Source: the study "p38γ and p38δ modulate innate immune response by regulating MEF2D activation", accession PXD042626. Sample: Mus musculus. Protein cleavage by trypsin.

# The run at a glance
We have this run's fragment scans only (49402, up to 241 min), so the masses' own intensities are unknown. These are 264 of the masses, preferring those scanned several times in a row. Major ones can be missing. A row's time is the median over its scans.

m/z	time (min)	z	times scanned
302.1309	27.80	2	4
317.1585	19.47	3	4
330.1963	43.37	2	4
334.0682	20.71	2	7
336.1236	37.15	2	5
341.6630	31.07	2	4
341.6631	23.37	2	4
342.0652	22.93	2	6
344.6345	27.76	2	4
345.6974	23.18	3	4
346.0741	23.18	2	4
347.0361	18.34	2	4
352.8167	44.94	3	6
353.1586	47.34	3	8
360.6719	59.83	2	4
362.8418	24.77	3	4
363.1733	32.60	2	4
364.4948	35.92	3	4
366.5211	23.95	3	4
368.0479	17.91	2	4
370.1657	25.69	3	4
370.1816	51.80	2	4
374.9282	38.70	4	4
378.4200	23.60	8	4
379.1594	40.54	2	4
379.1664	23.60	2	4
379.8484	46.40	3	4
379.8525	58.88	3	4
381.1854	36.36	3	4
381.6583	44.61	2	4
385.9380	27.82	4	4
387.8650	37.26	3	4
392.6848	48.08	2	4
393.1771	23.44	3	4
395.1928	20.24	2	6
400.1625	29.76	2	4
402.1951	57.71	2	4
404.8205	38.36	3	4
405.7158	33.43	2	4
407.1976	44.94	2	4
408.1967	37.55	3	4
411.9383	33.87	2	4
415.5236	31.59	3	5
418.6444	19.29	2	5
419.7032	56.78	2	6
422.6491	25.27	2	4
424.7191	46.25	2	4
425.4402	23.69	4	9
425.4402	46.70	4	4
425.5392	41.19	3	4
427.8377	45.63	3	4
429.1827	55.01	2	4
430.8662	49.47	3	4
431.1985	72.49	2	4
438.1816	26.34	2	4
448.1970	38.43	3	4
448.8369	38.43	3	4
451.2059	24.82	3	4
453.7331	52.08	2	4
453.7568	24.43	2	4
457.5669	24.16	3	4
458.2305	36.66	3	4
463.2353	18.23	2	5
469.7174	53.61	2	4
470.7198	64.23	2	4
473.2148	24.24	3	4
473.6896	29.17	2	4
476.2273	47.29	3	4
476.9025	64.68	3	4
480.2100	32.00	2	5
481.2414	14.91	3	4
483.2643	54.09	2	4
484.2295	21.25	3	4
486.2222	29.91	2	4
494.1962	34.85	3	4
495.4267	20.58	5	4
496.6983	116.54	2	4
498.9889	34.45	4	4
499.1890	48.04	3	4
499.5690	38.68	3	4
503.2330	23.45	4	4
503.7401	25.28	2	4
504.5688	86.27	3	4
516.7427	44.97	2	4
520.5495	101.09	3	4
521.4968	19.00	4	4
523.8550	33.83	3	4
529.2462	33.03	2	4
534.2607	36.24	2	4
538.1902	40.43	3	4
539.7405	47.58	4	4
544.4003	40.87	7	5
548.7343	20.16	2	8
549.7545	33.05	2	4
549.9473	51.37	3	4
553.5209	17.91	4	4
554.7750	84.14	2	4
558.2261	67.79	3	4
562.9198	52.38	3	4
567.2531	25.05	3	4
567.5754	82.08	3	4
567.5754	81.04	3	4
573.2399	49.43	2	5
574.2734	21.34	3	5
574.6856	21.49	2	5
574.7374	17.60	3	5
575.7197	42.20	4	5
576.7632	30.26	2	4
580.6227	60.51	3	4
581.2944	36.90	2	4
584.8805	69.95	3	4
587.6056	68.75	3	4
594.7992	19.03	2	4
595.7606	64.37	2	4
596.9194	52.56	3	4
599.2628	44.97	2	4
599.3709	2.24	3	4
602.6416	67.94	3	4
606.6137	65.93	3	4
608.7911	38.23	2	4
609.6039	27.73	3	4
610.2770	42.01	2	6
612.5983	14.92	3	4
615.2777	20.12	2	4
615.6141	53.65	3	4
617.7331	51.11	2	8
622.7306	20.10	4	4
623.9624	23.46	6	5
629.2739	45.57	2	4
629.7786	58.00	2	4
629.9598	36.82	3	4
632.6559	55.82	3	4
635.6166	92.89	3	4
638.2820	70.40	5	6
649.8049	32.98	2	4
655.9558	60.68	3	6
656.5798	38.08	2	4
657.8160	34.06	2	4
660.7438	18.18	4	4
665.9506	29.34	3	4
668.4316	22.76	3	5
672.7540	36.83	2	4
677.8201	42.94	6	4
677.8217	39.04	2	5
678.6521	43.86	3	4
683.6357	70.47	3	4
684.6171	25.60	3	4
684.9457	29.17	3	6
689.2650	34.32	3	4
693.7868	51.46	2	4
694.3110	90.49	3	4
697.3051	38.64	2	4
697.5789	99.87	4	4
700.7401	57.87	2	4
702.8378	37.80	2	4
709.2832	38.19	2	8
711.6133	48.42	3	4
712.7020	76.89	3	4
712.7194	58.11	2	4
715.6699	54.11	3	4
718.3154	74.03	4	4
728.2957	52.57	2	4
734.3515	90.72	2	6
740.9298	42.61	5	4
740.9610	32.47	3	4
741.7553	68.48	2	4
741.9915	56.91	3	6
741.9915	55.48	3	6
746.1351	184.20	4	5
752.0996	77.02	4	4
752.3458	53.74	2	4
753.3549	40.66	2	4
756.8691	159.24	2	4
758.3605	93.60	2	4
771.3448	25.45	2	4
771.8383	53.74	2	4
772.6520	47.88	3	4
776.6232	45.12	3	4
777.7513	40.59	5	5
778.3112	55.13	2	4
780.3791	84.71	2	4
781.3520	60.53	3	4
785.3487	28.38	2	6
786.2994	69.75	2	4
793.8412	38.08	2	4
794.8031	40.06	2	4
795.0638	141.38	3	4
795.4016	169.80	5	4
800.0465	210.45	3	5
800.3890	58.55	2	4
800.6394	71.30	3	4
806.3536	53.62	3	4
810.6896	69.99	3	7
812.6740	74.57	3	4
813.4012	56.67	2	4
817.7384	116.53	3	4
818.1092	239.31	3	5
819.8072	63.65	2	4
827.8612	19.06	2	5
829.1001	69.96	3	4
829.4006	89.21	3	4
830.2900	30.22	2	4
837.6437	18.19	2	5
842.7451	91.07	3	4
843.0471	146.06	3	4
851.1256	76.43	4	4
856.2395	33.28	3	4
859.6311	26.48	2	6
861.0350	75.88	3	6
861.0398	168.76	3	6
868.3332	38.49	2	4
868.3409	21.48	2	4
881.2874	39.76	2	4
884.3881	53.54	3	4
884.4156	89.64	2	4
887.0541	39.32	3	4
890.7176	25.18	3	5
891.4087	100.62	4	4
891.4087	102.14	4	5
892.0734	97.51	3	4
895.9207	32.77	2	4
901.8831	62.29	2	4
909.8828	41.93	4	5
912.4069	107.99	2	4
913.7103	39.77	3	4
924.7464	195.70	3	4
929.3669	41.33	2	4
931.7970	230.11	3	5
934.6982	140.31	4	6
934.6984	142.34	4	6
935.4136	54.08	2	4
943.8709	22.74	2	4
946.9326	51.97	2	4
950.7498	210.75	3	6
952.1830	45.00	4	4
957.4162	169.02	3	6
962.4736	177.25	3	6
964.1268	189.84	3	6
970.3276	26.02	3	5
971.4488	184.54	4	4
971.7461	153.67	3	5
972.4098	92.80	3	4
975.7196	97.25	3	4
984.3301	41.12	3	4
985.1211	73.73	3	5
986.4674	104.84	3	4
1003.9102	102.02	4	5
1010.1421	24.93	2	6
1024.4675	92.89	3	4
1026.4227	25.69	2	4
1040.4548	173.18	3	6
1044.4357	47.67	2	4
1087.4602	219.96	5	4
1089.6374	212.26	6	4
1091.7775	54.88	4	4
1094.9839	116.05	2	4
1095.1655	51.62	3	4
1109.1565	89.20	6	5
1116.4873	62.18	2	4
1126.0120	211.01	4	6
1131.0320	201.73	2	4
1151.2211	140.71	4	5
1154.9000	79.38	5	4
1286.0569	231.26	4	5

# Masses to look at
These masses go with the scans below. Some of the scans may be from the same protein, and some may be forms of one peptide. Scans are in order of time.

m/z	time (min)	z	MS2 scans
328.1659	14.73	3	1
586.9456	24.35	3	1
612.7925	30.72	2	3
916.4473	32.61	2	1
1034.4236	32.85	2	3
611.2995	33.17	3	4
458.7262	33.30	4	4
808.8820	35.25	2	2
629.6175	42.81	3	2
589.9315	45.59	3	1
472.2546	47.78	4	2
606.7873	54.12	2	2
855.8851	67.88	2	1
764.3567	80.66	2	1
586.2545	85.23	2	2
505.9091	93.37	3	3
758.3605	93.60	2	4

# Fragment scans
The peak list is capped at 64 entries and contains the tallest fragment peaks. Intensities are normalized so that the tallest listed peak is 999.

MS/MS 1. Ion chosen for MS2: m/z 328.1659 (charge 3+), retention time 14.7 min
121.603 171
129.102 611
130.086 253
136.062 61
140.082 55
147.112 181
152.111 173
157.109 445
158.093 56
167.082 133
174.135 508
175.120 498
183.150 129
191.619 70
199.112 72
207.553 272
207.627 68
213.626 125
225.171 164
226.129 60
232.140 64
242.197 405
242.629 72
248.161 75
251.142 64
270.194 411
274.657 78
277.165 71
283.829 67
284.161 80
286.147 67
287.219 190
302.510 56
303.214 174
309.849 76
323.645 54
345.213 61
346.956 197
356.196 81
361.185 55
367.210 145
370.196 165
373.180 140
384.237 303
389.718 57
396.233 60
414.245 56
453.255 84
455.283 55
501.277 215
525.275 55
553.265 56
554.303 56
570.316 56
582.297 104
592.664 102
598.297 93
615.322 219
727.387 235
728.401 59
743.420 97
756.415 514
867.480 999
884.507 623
Peptide matches:
#1 RINS(ph)ERK [highly likely, 95%]
Source protein: E3 ubiquitin-protein ligase CBL (Cbl, P22682)
Annotation: y1-H2O (129.102); y1-NH3 (130.086); y1 (147.112); y2++ (152.111); y3-H2O++ (207.627); a2 (242.197); y4-H3PO4++ (251.142); b2 (270.194); y2 (303.214); b3-NH3 (367.210); b3 (384.237); y3-H2O (414.245); b4-H3PO4 (453.255); y4-H3PO4 (501.277); b5-H3PO4 (582.297); y5-H3PO4 (615.322); y6-H3PO4 (728.401)

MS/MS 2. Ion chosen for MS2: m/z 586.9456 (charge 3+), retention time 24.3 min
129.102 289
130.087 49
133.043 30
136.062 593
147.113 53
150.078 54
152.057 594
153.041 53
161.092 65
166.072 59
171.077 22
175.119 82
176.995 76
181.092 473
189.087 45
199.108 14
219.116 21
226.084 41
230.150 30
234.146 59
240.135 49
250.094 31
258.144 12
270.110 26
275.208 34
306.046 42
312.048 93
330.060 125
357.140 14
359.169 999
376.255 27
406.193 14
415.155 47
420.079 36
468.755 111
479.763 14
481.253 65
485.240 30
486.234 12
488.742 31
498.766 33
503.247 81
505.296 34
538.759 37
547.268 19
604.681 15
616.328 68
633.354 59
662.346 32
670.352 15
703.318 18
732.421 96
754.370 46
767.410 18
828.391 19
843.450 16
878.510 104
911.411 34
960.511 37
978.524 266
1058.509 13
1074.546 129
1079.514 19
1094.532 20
Peptide matches:
#1 TSEKTSS(ph)PEVQETKK [more likely than not, 65%]
#2 TSEKTS(ph)SPEVQETKK [less likely, 20%]
Source protein: DNA repair endonuclease XPF (Ercc4, Q9QZD4)
Annotation, taking the likeliest candidate: y1-H2O (129.102); y1-NH3 (130.087); y1 (147.113); a2 (161.092); b2-H2O (171.077); b2 (189.087); y2 (275.208); y3 (376.255); y8++ (479.763); y4 (505.296); b5 (547.268); y5-NH3 (616.328); y5 (633.354); b7-H3PO4 (703.318); y6 (732.421); y7-H2O (843.450)

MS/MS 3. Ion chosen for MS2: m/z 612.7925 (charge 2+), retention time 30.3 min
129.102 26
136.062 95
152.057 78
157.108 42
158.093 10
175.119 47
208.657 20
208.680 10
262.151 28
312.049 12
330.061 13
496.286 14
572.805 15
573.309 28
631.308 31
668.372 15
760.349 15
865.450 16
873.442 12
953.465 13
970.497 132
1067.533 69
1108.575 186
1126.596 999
Peptide matches:
#1 RPLEATQS(ph)SR [highly likely, 95%]
Source protein: E3 ubiquitin-protein ligase CBL (Cbl, P22682)
Annotation: y1-H2O (157.108); y1-NH3 (158.093); y1 (175.119); y2 (262.151); b4 (496.286); y6-H3PO4 (631.308); b6 (668.372); y7-H3PO4 (760.349); b8-H3PO4 (865.450); y8-H3PO4 (873.442); y9-H3PO4 (970.497)

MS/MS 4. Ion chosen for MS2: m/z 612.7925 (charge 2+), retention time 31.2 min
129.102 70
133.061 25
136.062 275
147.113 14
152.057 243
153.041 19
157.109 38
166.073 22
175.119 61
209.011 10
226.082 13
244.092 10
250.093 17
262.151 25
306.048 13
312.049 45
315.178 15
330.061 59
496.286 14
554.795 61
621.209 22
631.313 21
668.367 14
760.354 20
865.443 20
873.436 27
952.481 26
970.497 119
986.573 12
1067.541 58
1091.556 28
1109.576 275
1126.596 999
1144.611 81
The same precursor as scan 3. The peaks in common include scan 3's b4, b6, y1 and y2.
Peptide matches:
#1 RPLEATQS(ph)SR [more likely than not, 80%]
#2 RPLEAT(ph)QSSR [less likely, 5%]
Source protein: E3 ubiquitin-protein ligase CBL (Cbl, P22682)
Annotation, taking the likeliest candidate: y1-H2O (157.109); y1 (175.119); y2 (262.151); b4 (496.286); y6-H3PO4 (631.313); b6 (668.367); y7-H3PO4 (760.354); b8-H3PO4 (865.443); y8-H3PO4 (873.436); b9-H3PO4 (952.481); y9-H3PO4 (970.497)

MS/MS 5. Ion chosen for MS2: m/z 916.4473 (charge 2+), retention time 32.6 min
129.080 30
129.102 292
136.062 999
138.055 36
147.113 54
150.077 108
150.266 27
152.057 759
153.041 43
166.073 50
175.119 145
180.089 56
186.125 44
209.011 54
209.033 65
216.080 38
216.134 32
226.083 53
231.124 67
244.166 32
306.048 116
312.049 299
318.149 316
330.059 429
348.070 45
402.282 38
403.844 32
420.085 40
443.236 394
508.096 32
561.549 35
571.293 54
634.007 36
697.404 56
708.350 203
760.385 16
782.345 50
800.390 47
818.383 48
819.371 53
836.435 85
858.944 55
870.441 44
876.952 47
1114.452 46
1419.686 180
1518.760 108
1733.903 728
Peptide matches:
#1 SKVGST(ph)ENIKHQPGGGR [about even, 45%]
#2 SKVGS(ph)TENIKHQPGGGR [about even, 40%]
Source protein: Microtubule-associated protein 4 (Map4, P27546)
Annotation, taking the likeliest candidate: y1 (175.119); b2 (216.134); y5 (443.236); y6 (571.293); y7 (708.350); y15-H3PO4 (1518.760)

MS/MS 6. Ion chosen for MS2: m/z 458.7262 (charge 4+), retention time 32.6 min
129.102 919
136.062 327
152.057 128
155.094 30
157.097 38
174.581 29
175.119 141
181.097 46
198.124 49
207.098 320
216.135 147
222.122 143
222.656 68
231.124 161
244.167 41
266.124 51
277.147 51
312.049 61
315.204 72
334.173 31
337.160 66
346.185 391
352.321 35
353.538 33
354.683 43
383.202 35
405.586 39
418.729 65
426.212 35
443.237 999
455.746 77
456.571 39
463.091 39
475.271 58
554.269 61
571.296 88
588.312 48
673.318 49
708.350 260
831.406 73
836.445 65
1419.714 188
Peptide matches:
#1 SKVGS(ph)TENIKHQPGGGR [about even, 60%]
#2 SKVGST(ph)ENIKHQPGGGR [about even, 40%]
Source protein: Microtubule-associated protein 4 (Map4, P27546)
Annotation, taking the likeliest candidate: internal-VG-CO (129.102); internal-VG (157.097); y1 (175.119); b2-H2O (198.124); b2 (216.135); y5++ (222.122); internal-HQ (266.124); b3 (315.204); y4 (346.185); y7++ (354.683); y8++ (418.729); y5-NH3 (426.212); y5 (443.237); y9++ (475.271); y6-NH3 (554.269); y6 (571.296); y7 (708.350); y8 (836.445); y14-H3PO4 (1419.714)

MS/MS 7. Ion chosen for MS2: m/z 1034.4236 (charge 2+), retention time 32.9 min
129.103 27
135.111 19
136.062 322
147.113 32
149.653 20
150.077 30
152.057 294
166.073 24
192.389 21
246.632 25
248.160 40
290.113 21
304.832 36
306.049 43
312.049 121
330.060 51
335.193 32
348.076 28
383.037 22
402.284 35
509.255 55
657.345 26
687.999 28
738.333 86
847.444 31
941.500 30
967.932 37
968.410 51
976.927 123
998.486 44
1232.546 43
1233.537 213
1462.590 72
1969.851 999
Peptide matches:
#1 S(ph)SLRETTGSESDGGDSSSTK [less likely, 20%]
#2 SSLRETTGS(ph)ESDGGDSSSTK [less likely, 20%]
#3 SSLRETTGSES(ph)DGGDSSSTK [less likely, 20%]
#4 SS(ph)LRETTGSESDGGDSSSTK [less likely, 10%]
Source protein: Isoform 3 of SH3 domain-containing kinase-binding protein 1 (Sh3kbp1, Q8R550-3) (or a close relative), if the peptide is right
Annotation, taking the likeliest candidate: y1-H2O (129.103); y1 (147.113); y2 (248.160); y3 (335.193); y5 (509.255); y8 (738.333); b12-H3PO4 (1232.546)

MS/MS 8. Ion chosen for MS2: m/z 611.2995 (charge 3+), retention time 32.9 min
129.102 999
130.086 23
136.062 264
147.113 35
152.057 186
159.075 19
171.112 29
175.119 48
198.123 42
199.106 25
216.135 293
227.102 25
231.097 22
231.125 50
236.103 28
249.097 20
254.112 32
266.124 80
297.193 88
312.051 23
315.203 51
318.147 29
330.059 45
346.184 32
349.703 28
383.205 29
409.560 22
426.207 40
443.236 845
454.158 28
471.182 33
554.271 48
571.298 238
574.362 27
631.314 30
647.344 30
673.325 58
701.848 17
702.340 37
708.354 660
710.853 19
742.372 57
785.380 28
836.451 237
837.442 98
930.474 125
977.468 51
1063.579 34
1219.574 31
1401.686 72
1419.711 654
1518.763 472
Peptide matches:
#1 SKVGS(ph)TENIKHQPGGGR [highly likely, 90%]
#2 SKVGST(ph)ENIKHQPGGGR [less likely, 5%]
Source protein: Microtubule-associated protein 4 (Map4, P27546)
Annotation, taking the likeliest candidate: y1 (175.119); b2-H2O (198.123); b2-NH3 (199.106); b2 (216.135); internal-TE (231.097); internal-HQ (266.124); b3-H2O (297.193); b3 (315.203); y4 (346.184); y5-NH3 (426.207); y5 (443.236); y6-NH3 (554.271); y6 (571.298); y12++ (647.344); y7 (708.354); b8-H3PO4 (785.380); y8 (836.451); y10 (1063.579); y14-H3PO4 (1419.711)

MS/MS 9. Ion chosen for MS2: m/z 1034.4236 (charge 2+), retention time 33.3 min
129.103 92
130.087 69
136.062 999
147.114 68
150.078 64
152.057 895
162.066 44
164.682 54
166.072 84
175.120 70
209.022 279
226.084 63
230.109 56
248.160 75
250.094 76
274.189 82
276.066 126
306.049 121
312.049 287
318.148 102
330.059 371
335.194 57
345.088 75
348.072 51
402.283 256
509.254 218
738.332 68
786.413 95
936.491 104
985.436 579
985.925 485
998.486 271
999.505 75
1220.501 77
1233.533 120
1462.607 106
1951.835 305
Peptide matches:
#1 S(ph)SLRETTGSESDGGDSSSTK [less likely, 20%]
#2 SSLRETTGSES(ph)DGGDSSSTK [less likely, 20%]
#3 SSLRETTGS(ph)ESDGGDSSSTK [less likely, 15%]
#4 SS(ph)LRETTGSESDGGDSSSTK [less likely, 15%]
Source protein: Isoform 3 of SH3 domain-containing kinase-binding protein 1 (Sh3kbp1, Q8R550-3) (or a close relative), if the peptide is right
Annotation, taking the likeliest candidate: y1-H2O (129.103); y1-NH3 (130.087); y1 (147.114); y2 (248.160); y3 (335.194); y5 (509.254); y8 (738.332); p-H3PO4++ (985.436)

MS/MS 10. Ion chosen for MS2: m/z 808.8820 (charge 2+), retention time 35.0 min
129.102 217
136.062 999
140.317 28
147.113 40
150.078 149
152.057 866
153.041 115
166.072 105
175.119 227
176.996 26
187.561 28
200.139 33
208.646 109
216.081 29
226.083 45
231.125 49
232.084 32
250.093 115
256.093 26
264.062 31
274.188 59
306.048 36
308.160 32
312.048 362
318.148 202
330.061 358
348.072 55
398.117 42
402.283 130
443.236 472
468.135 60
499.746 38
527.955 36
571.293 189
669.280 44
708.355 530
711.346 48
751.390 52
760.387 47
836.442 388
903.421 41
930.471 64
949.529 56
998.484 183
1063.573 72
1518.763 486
Against scan 8, the neutral mass is about 215.13 Da lighter. Recurring here: that scan's y1, y5, y6, y7, y8 and y10.
Peptide matches:
#1 VGST(ph)ENIKHQPGGGR [about even, 60%]
#2 VGS(ph)TENIKHQPGGGR [about even, 40%]
Source protein: Microtubule-associated protein 4 (Map4, P27546)
Annotation, taking the likeliest candidate: a2 (129.102); y1 (175.119); y5 (443.236); y6 (571.293); y7 (708.355); y8 (836.442); y9 (949.529); y10 (1063.573)

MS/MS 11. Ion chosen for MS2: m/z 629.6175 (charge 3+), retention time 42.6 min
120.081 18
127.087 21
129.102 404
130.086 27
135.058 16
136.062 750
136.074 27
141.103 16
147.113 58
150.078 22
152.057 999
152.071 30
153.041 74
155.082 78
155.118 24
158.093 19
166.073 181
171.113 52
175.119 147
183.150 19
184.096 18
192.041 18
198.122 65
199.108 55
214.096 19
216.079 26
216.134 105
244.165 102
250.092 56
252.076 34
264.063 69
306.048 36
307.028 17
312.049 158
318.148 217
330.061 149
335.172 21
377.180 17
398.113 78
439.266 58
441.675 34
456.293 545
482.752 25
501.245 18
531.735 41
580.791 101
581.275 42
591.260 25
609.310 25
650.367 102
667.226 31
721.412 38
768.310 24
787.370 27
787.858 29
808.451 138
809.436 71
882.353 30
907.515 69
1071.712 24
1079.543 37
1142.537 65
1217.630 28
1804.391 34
Peptide matches:
#1 SKS(ph)C(cam)QHGDVSAGHPLAR [almost certain, 98%]
Source protein: FYVE, RhoGEF and PH domain-containing protein 6 (Fgd6, Q69ZL1)
Annotation: y1-NH3 (158.093); y1 (175.119); b2-H2O (198.122); b2-NH3 (199.108); b2 (216.134); y4-NH3 (439.266); b8-H3PO4++ (441.675); y4 (456.293); y6 (650.367); y7 (721.412); y15-H3PO4++ (787.370); y8 (808.451); b8-H3PO4 (882.353); y9 (907.515)

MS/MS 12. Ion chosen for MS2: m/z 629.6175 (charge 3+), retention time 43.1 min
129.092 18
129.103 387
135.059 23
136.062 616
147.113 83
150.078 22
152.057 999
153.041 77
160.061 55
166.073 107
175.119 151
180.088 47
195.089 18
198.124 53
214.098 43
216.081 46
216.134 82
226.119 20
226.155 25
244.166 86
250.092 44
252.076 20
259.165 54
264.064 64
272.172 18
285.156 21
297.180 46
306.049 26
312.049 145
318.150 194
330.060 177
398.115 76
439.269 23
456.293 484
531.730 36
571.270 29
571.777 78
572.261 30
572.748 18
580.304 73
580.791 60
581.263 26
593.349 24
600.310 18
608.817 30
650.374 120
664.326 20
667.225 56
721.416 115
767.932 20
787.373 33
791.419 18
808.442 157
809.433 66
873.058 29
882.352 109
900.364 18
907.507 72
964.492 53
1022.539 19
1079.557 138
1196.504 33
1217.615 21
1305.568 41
Same precursor as scan 11 and at about the same time. Shared peaks include scan 11's b2, y1, y4, y6, y7, y8 and y9.
Peptide matches:
#1 SKS(ph)C(cam)QHGDVSAGHPLAR [highly likely, 85%]
#2 S(ph)KSC(cam)QHGDVSAGHPLAR [less likely, 10%]
Source protein: FYVE, RhoGEF and PH domain-containing protein 6 (Fgd6, Q69ZL1)
Annotation, taking the likeliest candidate: y1 (175.119); b2-H2O (198.124); b2 (216.134); b3-H3PO4 (285.156); y5++ (297.180); y4-NH3 (439.269); y4 (456.293); y5 (593.349); y12++ (608.817); y6 (650.374); y13-NH3++ (664.326); y7 (721.416); y15-H3PO4++ (787.373); y8-NH3 (791.419); y8 (808.442); b8-H3PO4 (882.352); y9 (907.507); y10 (1022.539); y11 (1079.557); b12-H3PO4 (1196.504)

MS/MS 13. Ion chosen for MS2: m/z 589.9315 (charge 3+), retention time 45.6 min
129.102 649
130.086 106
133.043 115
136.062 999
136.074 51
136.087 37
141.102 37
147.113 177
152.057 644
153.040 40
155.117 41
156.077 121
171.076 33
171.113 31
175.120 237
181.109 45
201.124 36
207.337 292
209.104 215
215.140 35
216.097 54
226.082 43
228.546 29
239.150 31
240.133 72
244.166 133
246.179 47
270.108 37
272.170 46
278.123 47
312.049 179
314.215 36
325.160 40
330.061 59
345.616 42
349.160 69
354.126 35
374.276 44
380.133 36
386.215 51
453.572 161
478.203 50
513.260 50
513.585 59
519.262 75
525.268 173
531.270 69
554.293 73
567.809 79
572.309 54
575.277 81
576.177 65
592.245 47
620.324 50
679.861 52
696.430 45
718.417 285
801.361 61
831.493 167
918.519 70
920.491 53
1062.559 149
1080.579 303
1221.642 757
Peptide matches:
#1 AHS(ph)AENC(cam)SLESQKVK [almost certain, 99%]
Source protein: FYVE, RhoGEF and PH domain-containing protein 6 (Fgd6, Q69ZL1)
Annotation: y1-H2O (129.102); y1-NH3 (130.086); immonium C(cam) (133.043); y1 (147.113); a2 (181.109); b2 (209.104); y2 (246.179); b3-H3PO4 (278.123); b6++ (345.616); b4-H3PO4 (349.160); y3 (374.276); b5-H3PO4 (478.203); y9-NH3++ (531.270); b5 (576.177); b6-H3PO4 (592.245); y6 (718.417); y7 (831.493); y8 (918.519)

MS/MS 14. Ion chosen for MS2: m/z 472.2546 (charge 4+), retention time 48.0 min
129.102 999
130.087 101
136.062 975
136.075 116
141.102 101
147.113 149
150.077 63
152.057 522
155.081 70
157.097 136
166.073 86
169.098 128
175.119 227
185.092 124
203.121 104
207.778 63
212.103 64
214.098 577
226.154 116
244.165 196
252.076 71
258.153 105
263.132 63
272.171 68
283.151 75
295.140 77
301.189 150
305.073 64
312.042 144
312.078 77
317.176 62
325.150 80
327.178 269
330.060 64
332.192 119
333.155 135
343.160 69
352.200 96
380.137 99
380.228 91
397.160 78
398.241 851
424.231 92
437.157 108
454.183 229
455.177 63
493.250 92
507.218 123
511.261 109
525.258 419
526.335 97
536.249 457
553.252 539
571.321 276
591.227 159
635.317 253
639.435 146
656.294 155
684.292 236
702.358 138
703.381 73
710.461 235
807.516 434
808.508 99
Peptide matches:
#1 RTS(ph)PSKPSSAPALKPGPK [highly likely, 85%]
#2 RT(ph)SPSKPSSAPALKPGPK [less likely, 5%]
Source protein: Microtubule-associated protein 4 (Map4, P27546)
Annotation, taking the likeliest candidate: y1-H2O (129.102); y1-NH3 (130.087); y1 (147.113); y2-H2O (226.154); y2 (244.165); b2 (258.153); y3 (301.189); b3-H3PO4 (327.178); internal-PSSA (343.160); y4-H2O (380.228); a3 (397.160); y4 (398.241); b4-H3PO4 (424.231); b5-H3PO4 (511.261); y5 (526.335); b5-H2O (591.227); y7 (710.461); y8 (807.516)

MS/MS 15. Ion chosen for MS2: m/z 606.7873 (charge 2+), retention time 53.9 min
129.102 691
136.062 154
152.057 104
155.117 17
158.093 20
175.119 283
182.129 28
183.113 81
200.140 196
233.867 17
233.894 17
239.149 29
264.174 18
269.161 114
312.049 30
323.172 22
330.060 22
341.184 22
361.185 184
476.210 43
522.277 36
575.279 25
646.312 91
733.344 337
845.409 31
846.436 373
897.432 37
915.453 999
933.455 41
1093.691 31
Peptide matches:
#1 AKS(ph)LSAVDADR [almost certain, 99%]
Source protein: FYVE, RhoGEF and PH domain-containing protein 6 (Fgd6, Q69ZL1)
Annotation: y1-NH3 (158.093); y1 (175.119); b2-H2O (182.129); b2-NH3 (183.113); b2 (200.140); b3-H3PO4 (269.161); y3 (361.185); y4 (476.210); y10-H3PO4++ (522.277); y5 (575.279); y6 (646.312); y7 (733.344); y8 (846.436); y9-H3PO4 (915.453)

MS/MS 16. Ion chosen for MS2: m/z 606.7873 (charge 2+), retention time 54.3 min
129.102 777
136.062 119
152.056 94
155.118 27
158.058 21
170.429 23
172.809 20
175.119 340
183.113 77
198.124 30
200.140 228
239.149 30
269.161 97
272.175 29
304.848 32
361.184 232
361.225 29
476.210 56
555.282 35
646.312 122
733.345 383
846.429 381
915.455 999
The same precursor as scan 15 and at about the same time. The peaks in common include that scan's b2, y1, y3, y4, y6, y7 and y8.
Peptide matches:
#1 AKS(ph)LSAVDADR [almost certain, 99%]
Source protein: FYVE, RhoGEF and PH domain-containing protein 6 (Fgd6, Q69ZL1)
Annotation: y1 (175.119); b2-NH3 (183.113); b2 (200.140); b3-H3PO4 (269.161); y3 (361.184); y4 (476.210); y6 (646.312); y7 (733.345); y8 (846.429); y9-H3PO4 (915.455)

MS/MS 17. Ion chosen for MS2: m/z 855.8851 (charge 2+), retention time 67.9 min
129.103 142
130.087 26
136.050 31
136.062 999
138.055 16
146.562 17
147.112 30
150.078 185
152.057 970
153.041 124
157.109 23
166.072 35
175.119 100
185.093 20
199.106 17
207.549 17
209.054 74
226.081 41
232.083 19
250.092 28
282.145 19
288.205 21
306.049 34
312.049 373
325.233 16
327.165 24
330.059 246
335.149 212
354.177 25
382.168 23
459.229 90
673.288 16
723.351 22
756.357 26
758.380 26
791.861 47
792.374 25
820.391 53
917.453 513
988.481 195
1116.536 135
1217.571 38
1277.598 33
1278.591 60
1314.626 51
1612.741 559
Peptide matches:
#1 NTT(ph)PTGAAPPAGMTSTR [about even, 60%]
#2 NT(ph)TPTGAAPPAGMTSTR [about even, 40%]
Source protein: Microtubule-associated protein 4 (Map4, P27546)
Annotation, taking the likeliest candidate: y1 (175.119); internal-PTGA (327.165); y9++ (459.229); y7 (723.351); y8 (820.391); y9 (917.453); y10 (988.481); y12 (1116.536); y13 (1217.571); y14 (1314.626)

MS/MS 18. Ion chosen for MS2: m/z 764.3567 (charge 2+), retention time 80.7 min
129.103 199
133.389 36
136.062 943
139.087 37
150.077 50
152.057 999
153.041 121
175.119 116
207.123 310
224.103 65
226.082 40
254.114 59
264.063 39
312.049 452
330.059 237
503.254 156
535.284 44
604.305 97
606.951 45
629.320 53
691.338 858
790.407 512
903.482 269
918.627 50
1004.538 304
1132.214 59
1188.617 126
Peptide matches:
#1 ATS(ph)PSTLVSTGPSSR [highly likely, 90%]
#2 AT(ph)SPSTLVSTGPSSR [less likely, 5%]
Source protein: Microtubule-associated protein 4 (Map4, P27546)
Annotation, taking the likeliest candidate: y1 (175.119); y5 (503.254); y6 (604.305); y13-H3PO4++ (629.320); y7 (691.338); y8 (790.407); y9 (903.482); y10 (1004.538); y12 (1188.617)

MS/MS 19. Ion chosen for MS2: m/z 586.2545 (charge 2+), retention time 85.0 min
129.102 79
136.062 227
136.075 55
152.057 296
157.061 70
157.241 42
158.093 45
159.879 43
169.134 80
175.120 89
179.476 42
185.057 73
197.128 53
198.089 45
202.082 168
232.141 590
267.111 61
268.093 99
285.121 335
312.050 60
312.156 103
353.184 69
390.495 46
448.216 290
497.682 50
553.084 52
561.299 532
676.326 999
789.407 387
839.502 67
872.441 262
Peptide matches:
#1 SNT(ph)LDITDGR [almost certain, 98%]
Source protein: FRY like transcription coactivator (Fryl, F8VQ05)
Annotation: y1-NH3 (158.093); y1 (175.120); b2-NH3 (185.057); b2 (202.082); y2 (232.141); b3-H3PO4 (285.121); y4 (448.216); y5 (561.299); y6 (676.326); y7 (789.407); y8-H3PO4 (872.441)

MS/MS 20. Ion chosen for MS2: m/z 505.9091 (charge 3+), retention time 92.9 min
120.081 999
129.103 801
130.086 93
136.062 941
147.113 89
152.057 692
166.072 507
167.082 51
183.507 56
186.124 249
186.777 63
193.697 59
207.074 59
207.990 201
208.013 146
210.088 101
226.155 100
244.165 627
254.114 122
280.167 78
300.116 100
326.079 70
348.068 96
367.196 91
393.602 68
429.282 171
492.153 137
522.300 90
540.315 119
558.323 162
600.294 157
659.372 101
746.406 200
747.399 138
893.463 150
Peptide matches:
#1 ASS(ph)PSLFSTEGKPK [more likely than not, 65%]
#2 AS(ph)SPSLFSTEGKPK [less likely, 25%]
#3 ASSPS(ph)LFSTEGKPK [less likely, 5%]
Source protein: Isoform 3 of SH3 domain-containing kinase-binding protein 1 (Sh3kbp1, Q8R550-3) (or a close relative)
Annotation, taking the likeliest candidate: immonium F (120.081); y1-H2O (129.103); y1-NH3 (130.086); y1 (147.113); y2-H2O (226.155); y2 (244.165); y4 (429.282); b5-H2O (492.153); y5-H2O (540.315); y5 (558.323); y6 (659.372); y7 (746.406)

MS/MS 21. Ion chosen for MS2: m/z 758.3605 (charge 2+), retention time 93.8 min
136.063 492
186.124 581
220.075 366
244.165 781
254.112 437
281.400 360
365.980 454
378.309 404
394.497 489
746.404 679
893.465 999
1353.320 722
Peptide matches:
#1 ASS(ph)PSLFSTEGKPK [less likely, 25%]
#2 AS(ph)SPSLFSTEGKPK [less likely, 20%]
#3 ASSPS(ph)LFSTEGKPK [less likely, 15%]
Source protein: Isoform 3 of SH3 domain-containing kinase-binding protein 1 (Sh3kbp1, Q8R550-3) (or a close relative), if the peptide is right
Annotation, taking the likeliest candidate: y2 (244.165); y7 (746.404); y8 (893.465)

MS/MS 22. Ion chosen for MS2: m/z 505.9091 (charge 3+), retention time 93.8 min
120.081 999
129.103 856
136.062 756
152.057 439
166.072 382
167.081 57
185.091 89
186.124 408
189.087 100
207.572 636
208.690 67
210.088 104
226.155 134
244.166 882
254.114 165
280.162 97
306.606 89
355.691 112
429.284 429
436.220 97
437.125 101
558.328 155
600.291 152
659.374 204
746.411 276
Peptide matches:
#1 ASS(ph)PSLFSTEGKPK [about even, 50%]
#2 AS(ph)SPSLFSTEGKPK [less likely, 20%]
#3 ASSPS(ph)LFSTEGKPK [less likely, 15%]
Source protein: Isoform 3 of SH3 domain-containing kinase-binding protein 1 (Sh3kbp1, Q8R550-3) (or a close relative)
Annotation, taking the likeliest candidate: immonium F (120.081); y1-H2O (129.103); y2-H2O (226.155); y2 (244.166); y4 (429.284); y5 (558.328); y6 (659.374); y7 (746.411)

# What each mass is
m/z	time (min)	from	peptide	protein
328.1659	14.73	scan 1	RINS(ph)ERK	Cbl
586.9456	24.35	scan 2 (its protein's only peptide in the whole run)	TSEKTSS(ph)PEVQETKK (site uncertain)	Ercc4 (rests on one peptide)
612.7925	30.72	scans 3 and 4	RPLEATQS(ph)SR	Cbl
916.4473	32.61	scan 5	SKVGST(ph)ENIKHQPGGGR (site uncertain)	Map4
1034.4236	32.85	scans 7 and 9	S(ph)SLRETTGSESDGGDSSSTK (only a guess)	Sh3kbp1 (or a close relative), if the peptide is right
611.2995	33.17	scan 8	SKVGS(ph)TENIKHQPGGGR (site uncertain)	Map4
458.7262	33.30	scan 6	SKVGS(ph)TENIKHQPGGGR (site uncertain)	Map4
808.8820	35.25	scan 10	VGST(ph)ENIKHQPGGGR (site uncertain)	Map4
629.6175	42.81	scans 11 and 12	SKS(ph)C(cam)QHGDVSAGHPLAR	Fgd6
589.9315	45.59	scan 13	AHS(ph)AENC(cam)SLESQKVK	Fgd6
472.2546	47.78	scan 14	RTS(ph)PSKPSSAPALKPGPK (site uncertain)	Map4
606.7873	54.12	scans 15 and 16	AKS(ph)LSAVDADR	Fgd6
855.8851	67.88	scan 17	NTT(ph)PTGAAPPAGMTSTR (site uncertain)	Map4
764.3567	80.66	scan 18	ATS(ph)PSTLVSTGPSSR (site uncertain)	Map4
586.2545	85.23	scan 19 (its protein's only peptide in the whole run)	SNT(ph)LDITDGR	Fryl (rests on one peptide)
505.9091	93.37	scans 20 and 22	ASS(ph)PSLFSTEGKPK (site uncertain)	Sh3kbp1 (or a close relative)
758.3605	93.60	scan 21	ASS(ph)PSLFSTEGKPK (only a guess)	Sh3kbp1 (or a close relative), if the peptide is right

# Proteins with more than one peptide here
- Scans 1, 3 and 4: 2 peptides of E3 ubiquitin-protein ligase CBL (Cbl, P22682). These scans cover residues 715-724 and 835-841 of its 913 residues.
- Scans 5, 6, 8, 10, 14, 17 and 18: 5 peptides of Microtubule-associated protein 4 (Map4, P27546). These scans cover residues 758-775, 783-797, 845-861 and 910-926 of its 1125 residues.
- Scans 11, 12, 13, 15 and 16: 3 peptides of FYVE, RhoGEF and PH domain-containing protein 6 (Fgd6, Q69ZL1). These scans cover residues 581-591, 627-643 and 668-682 of its 1399 residues.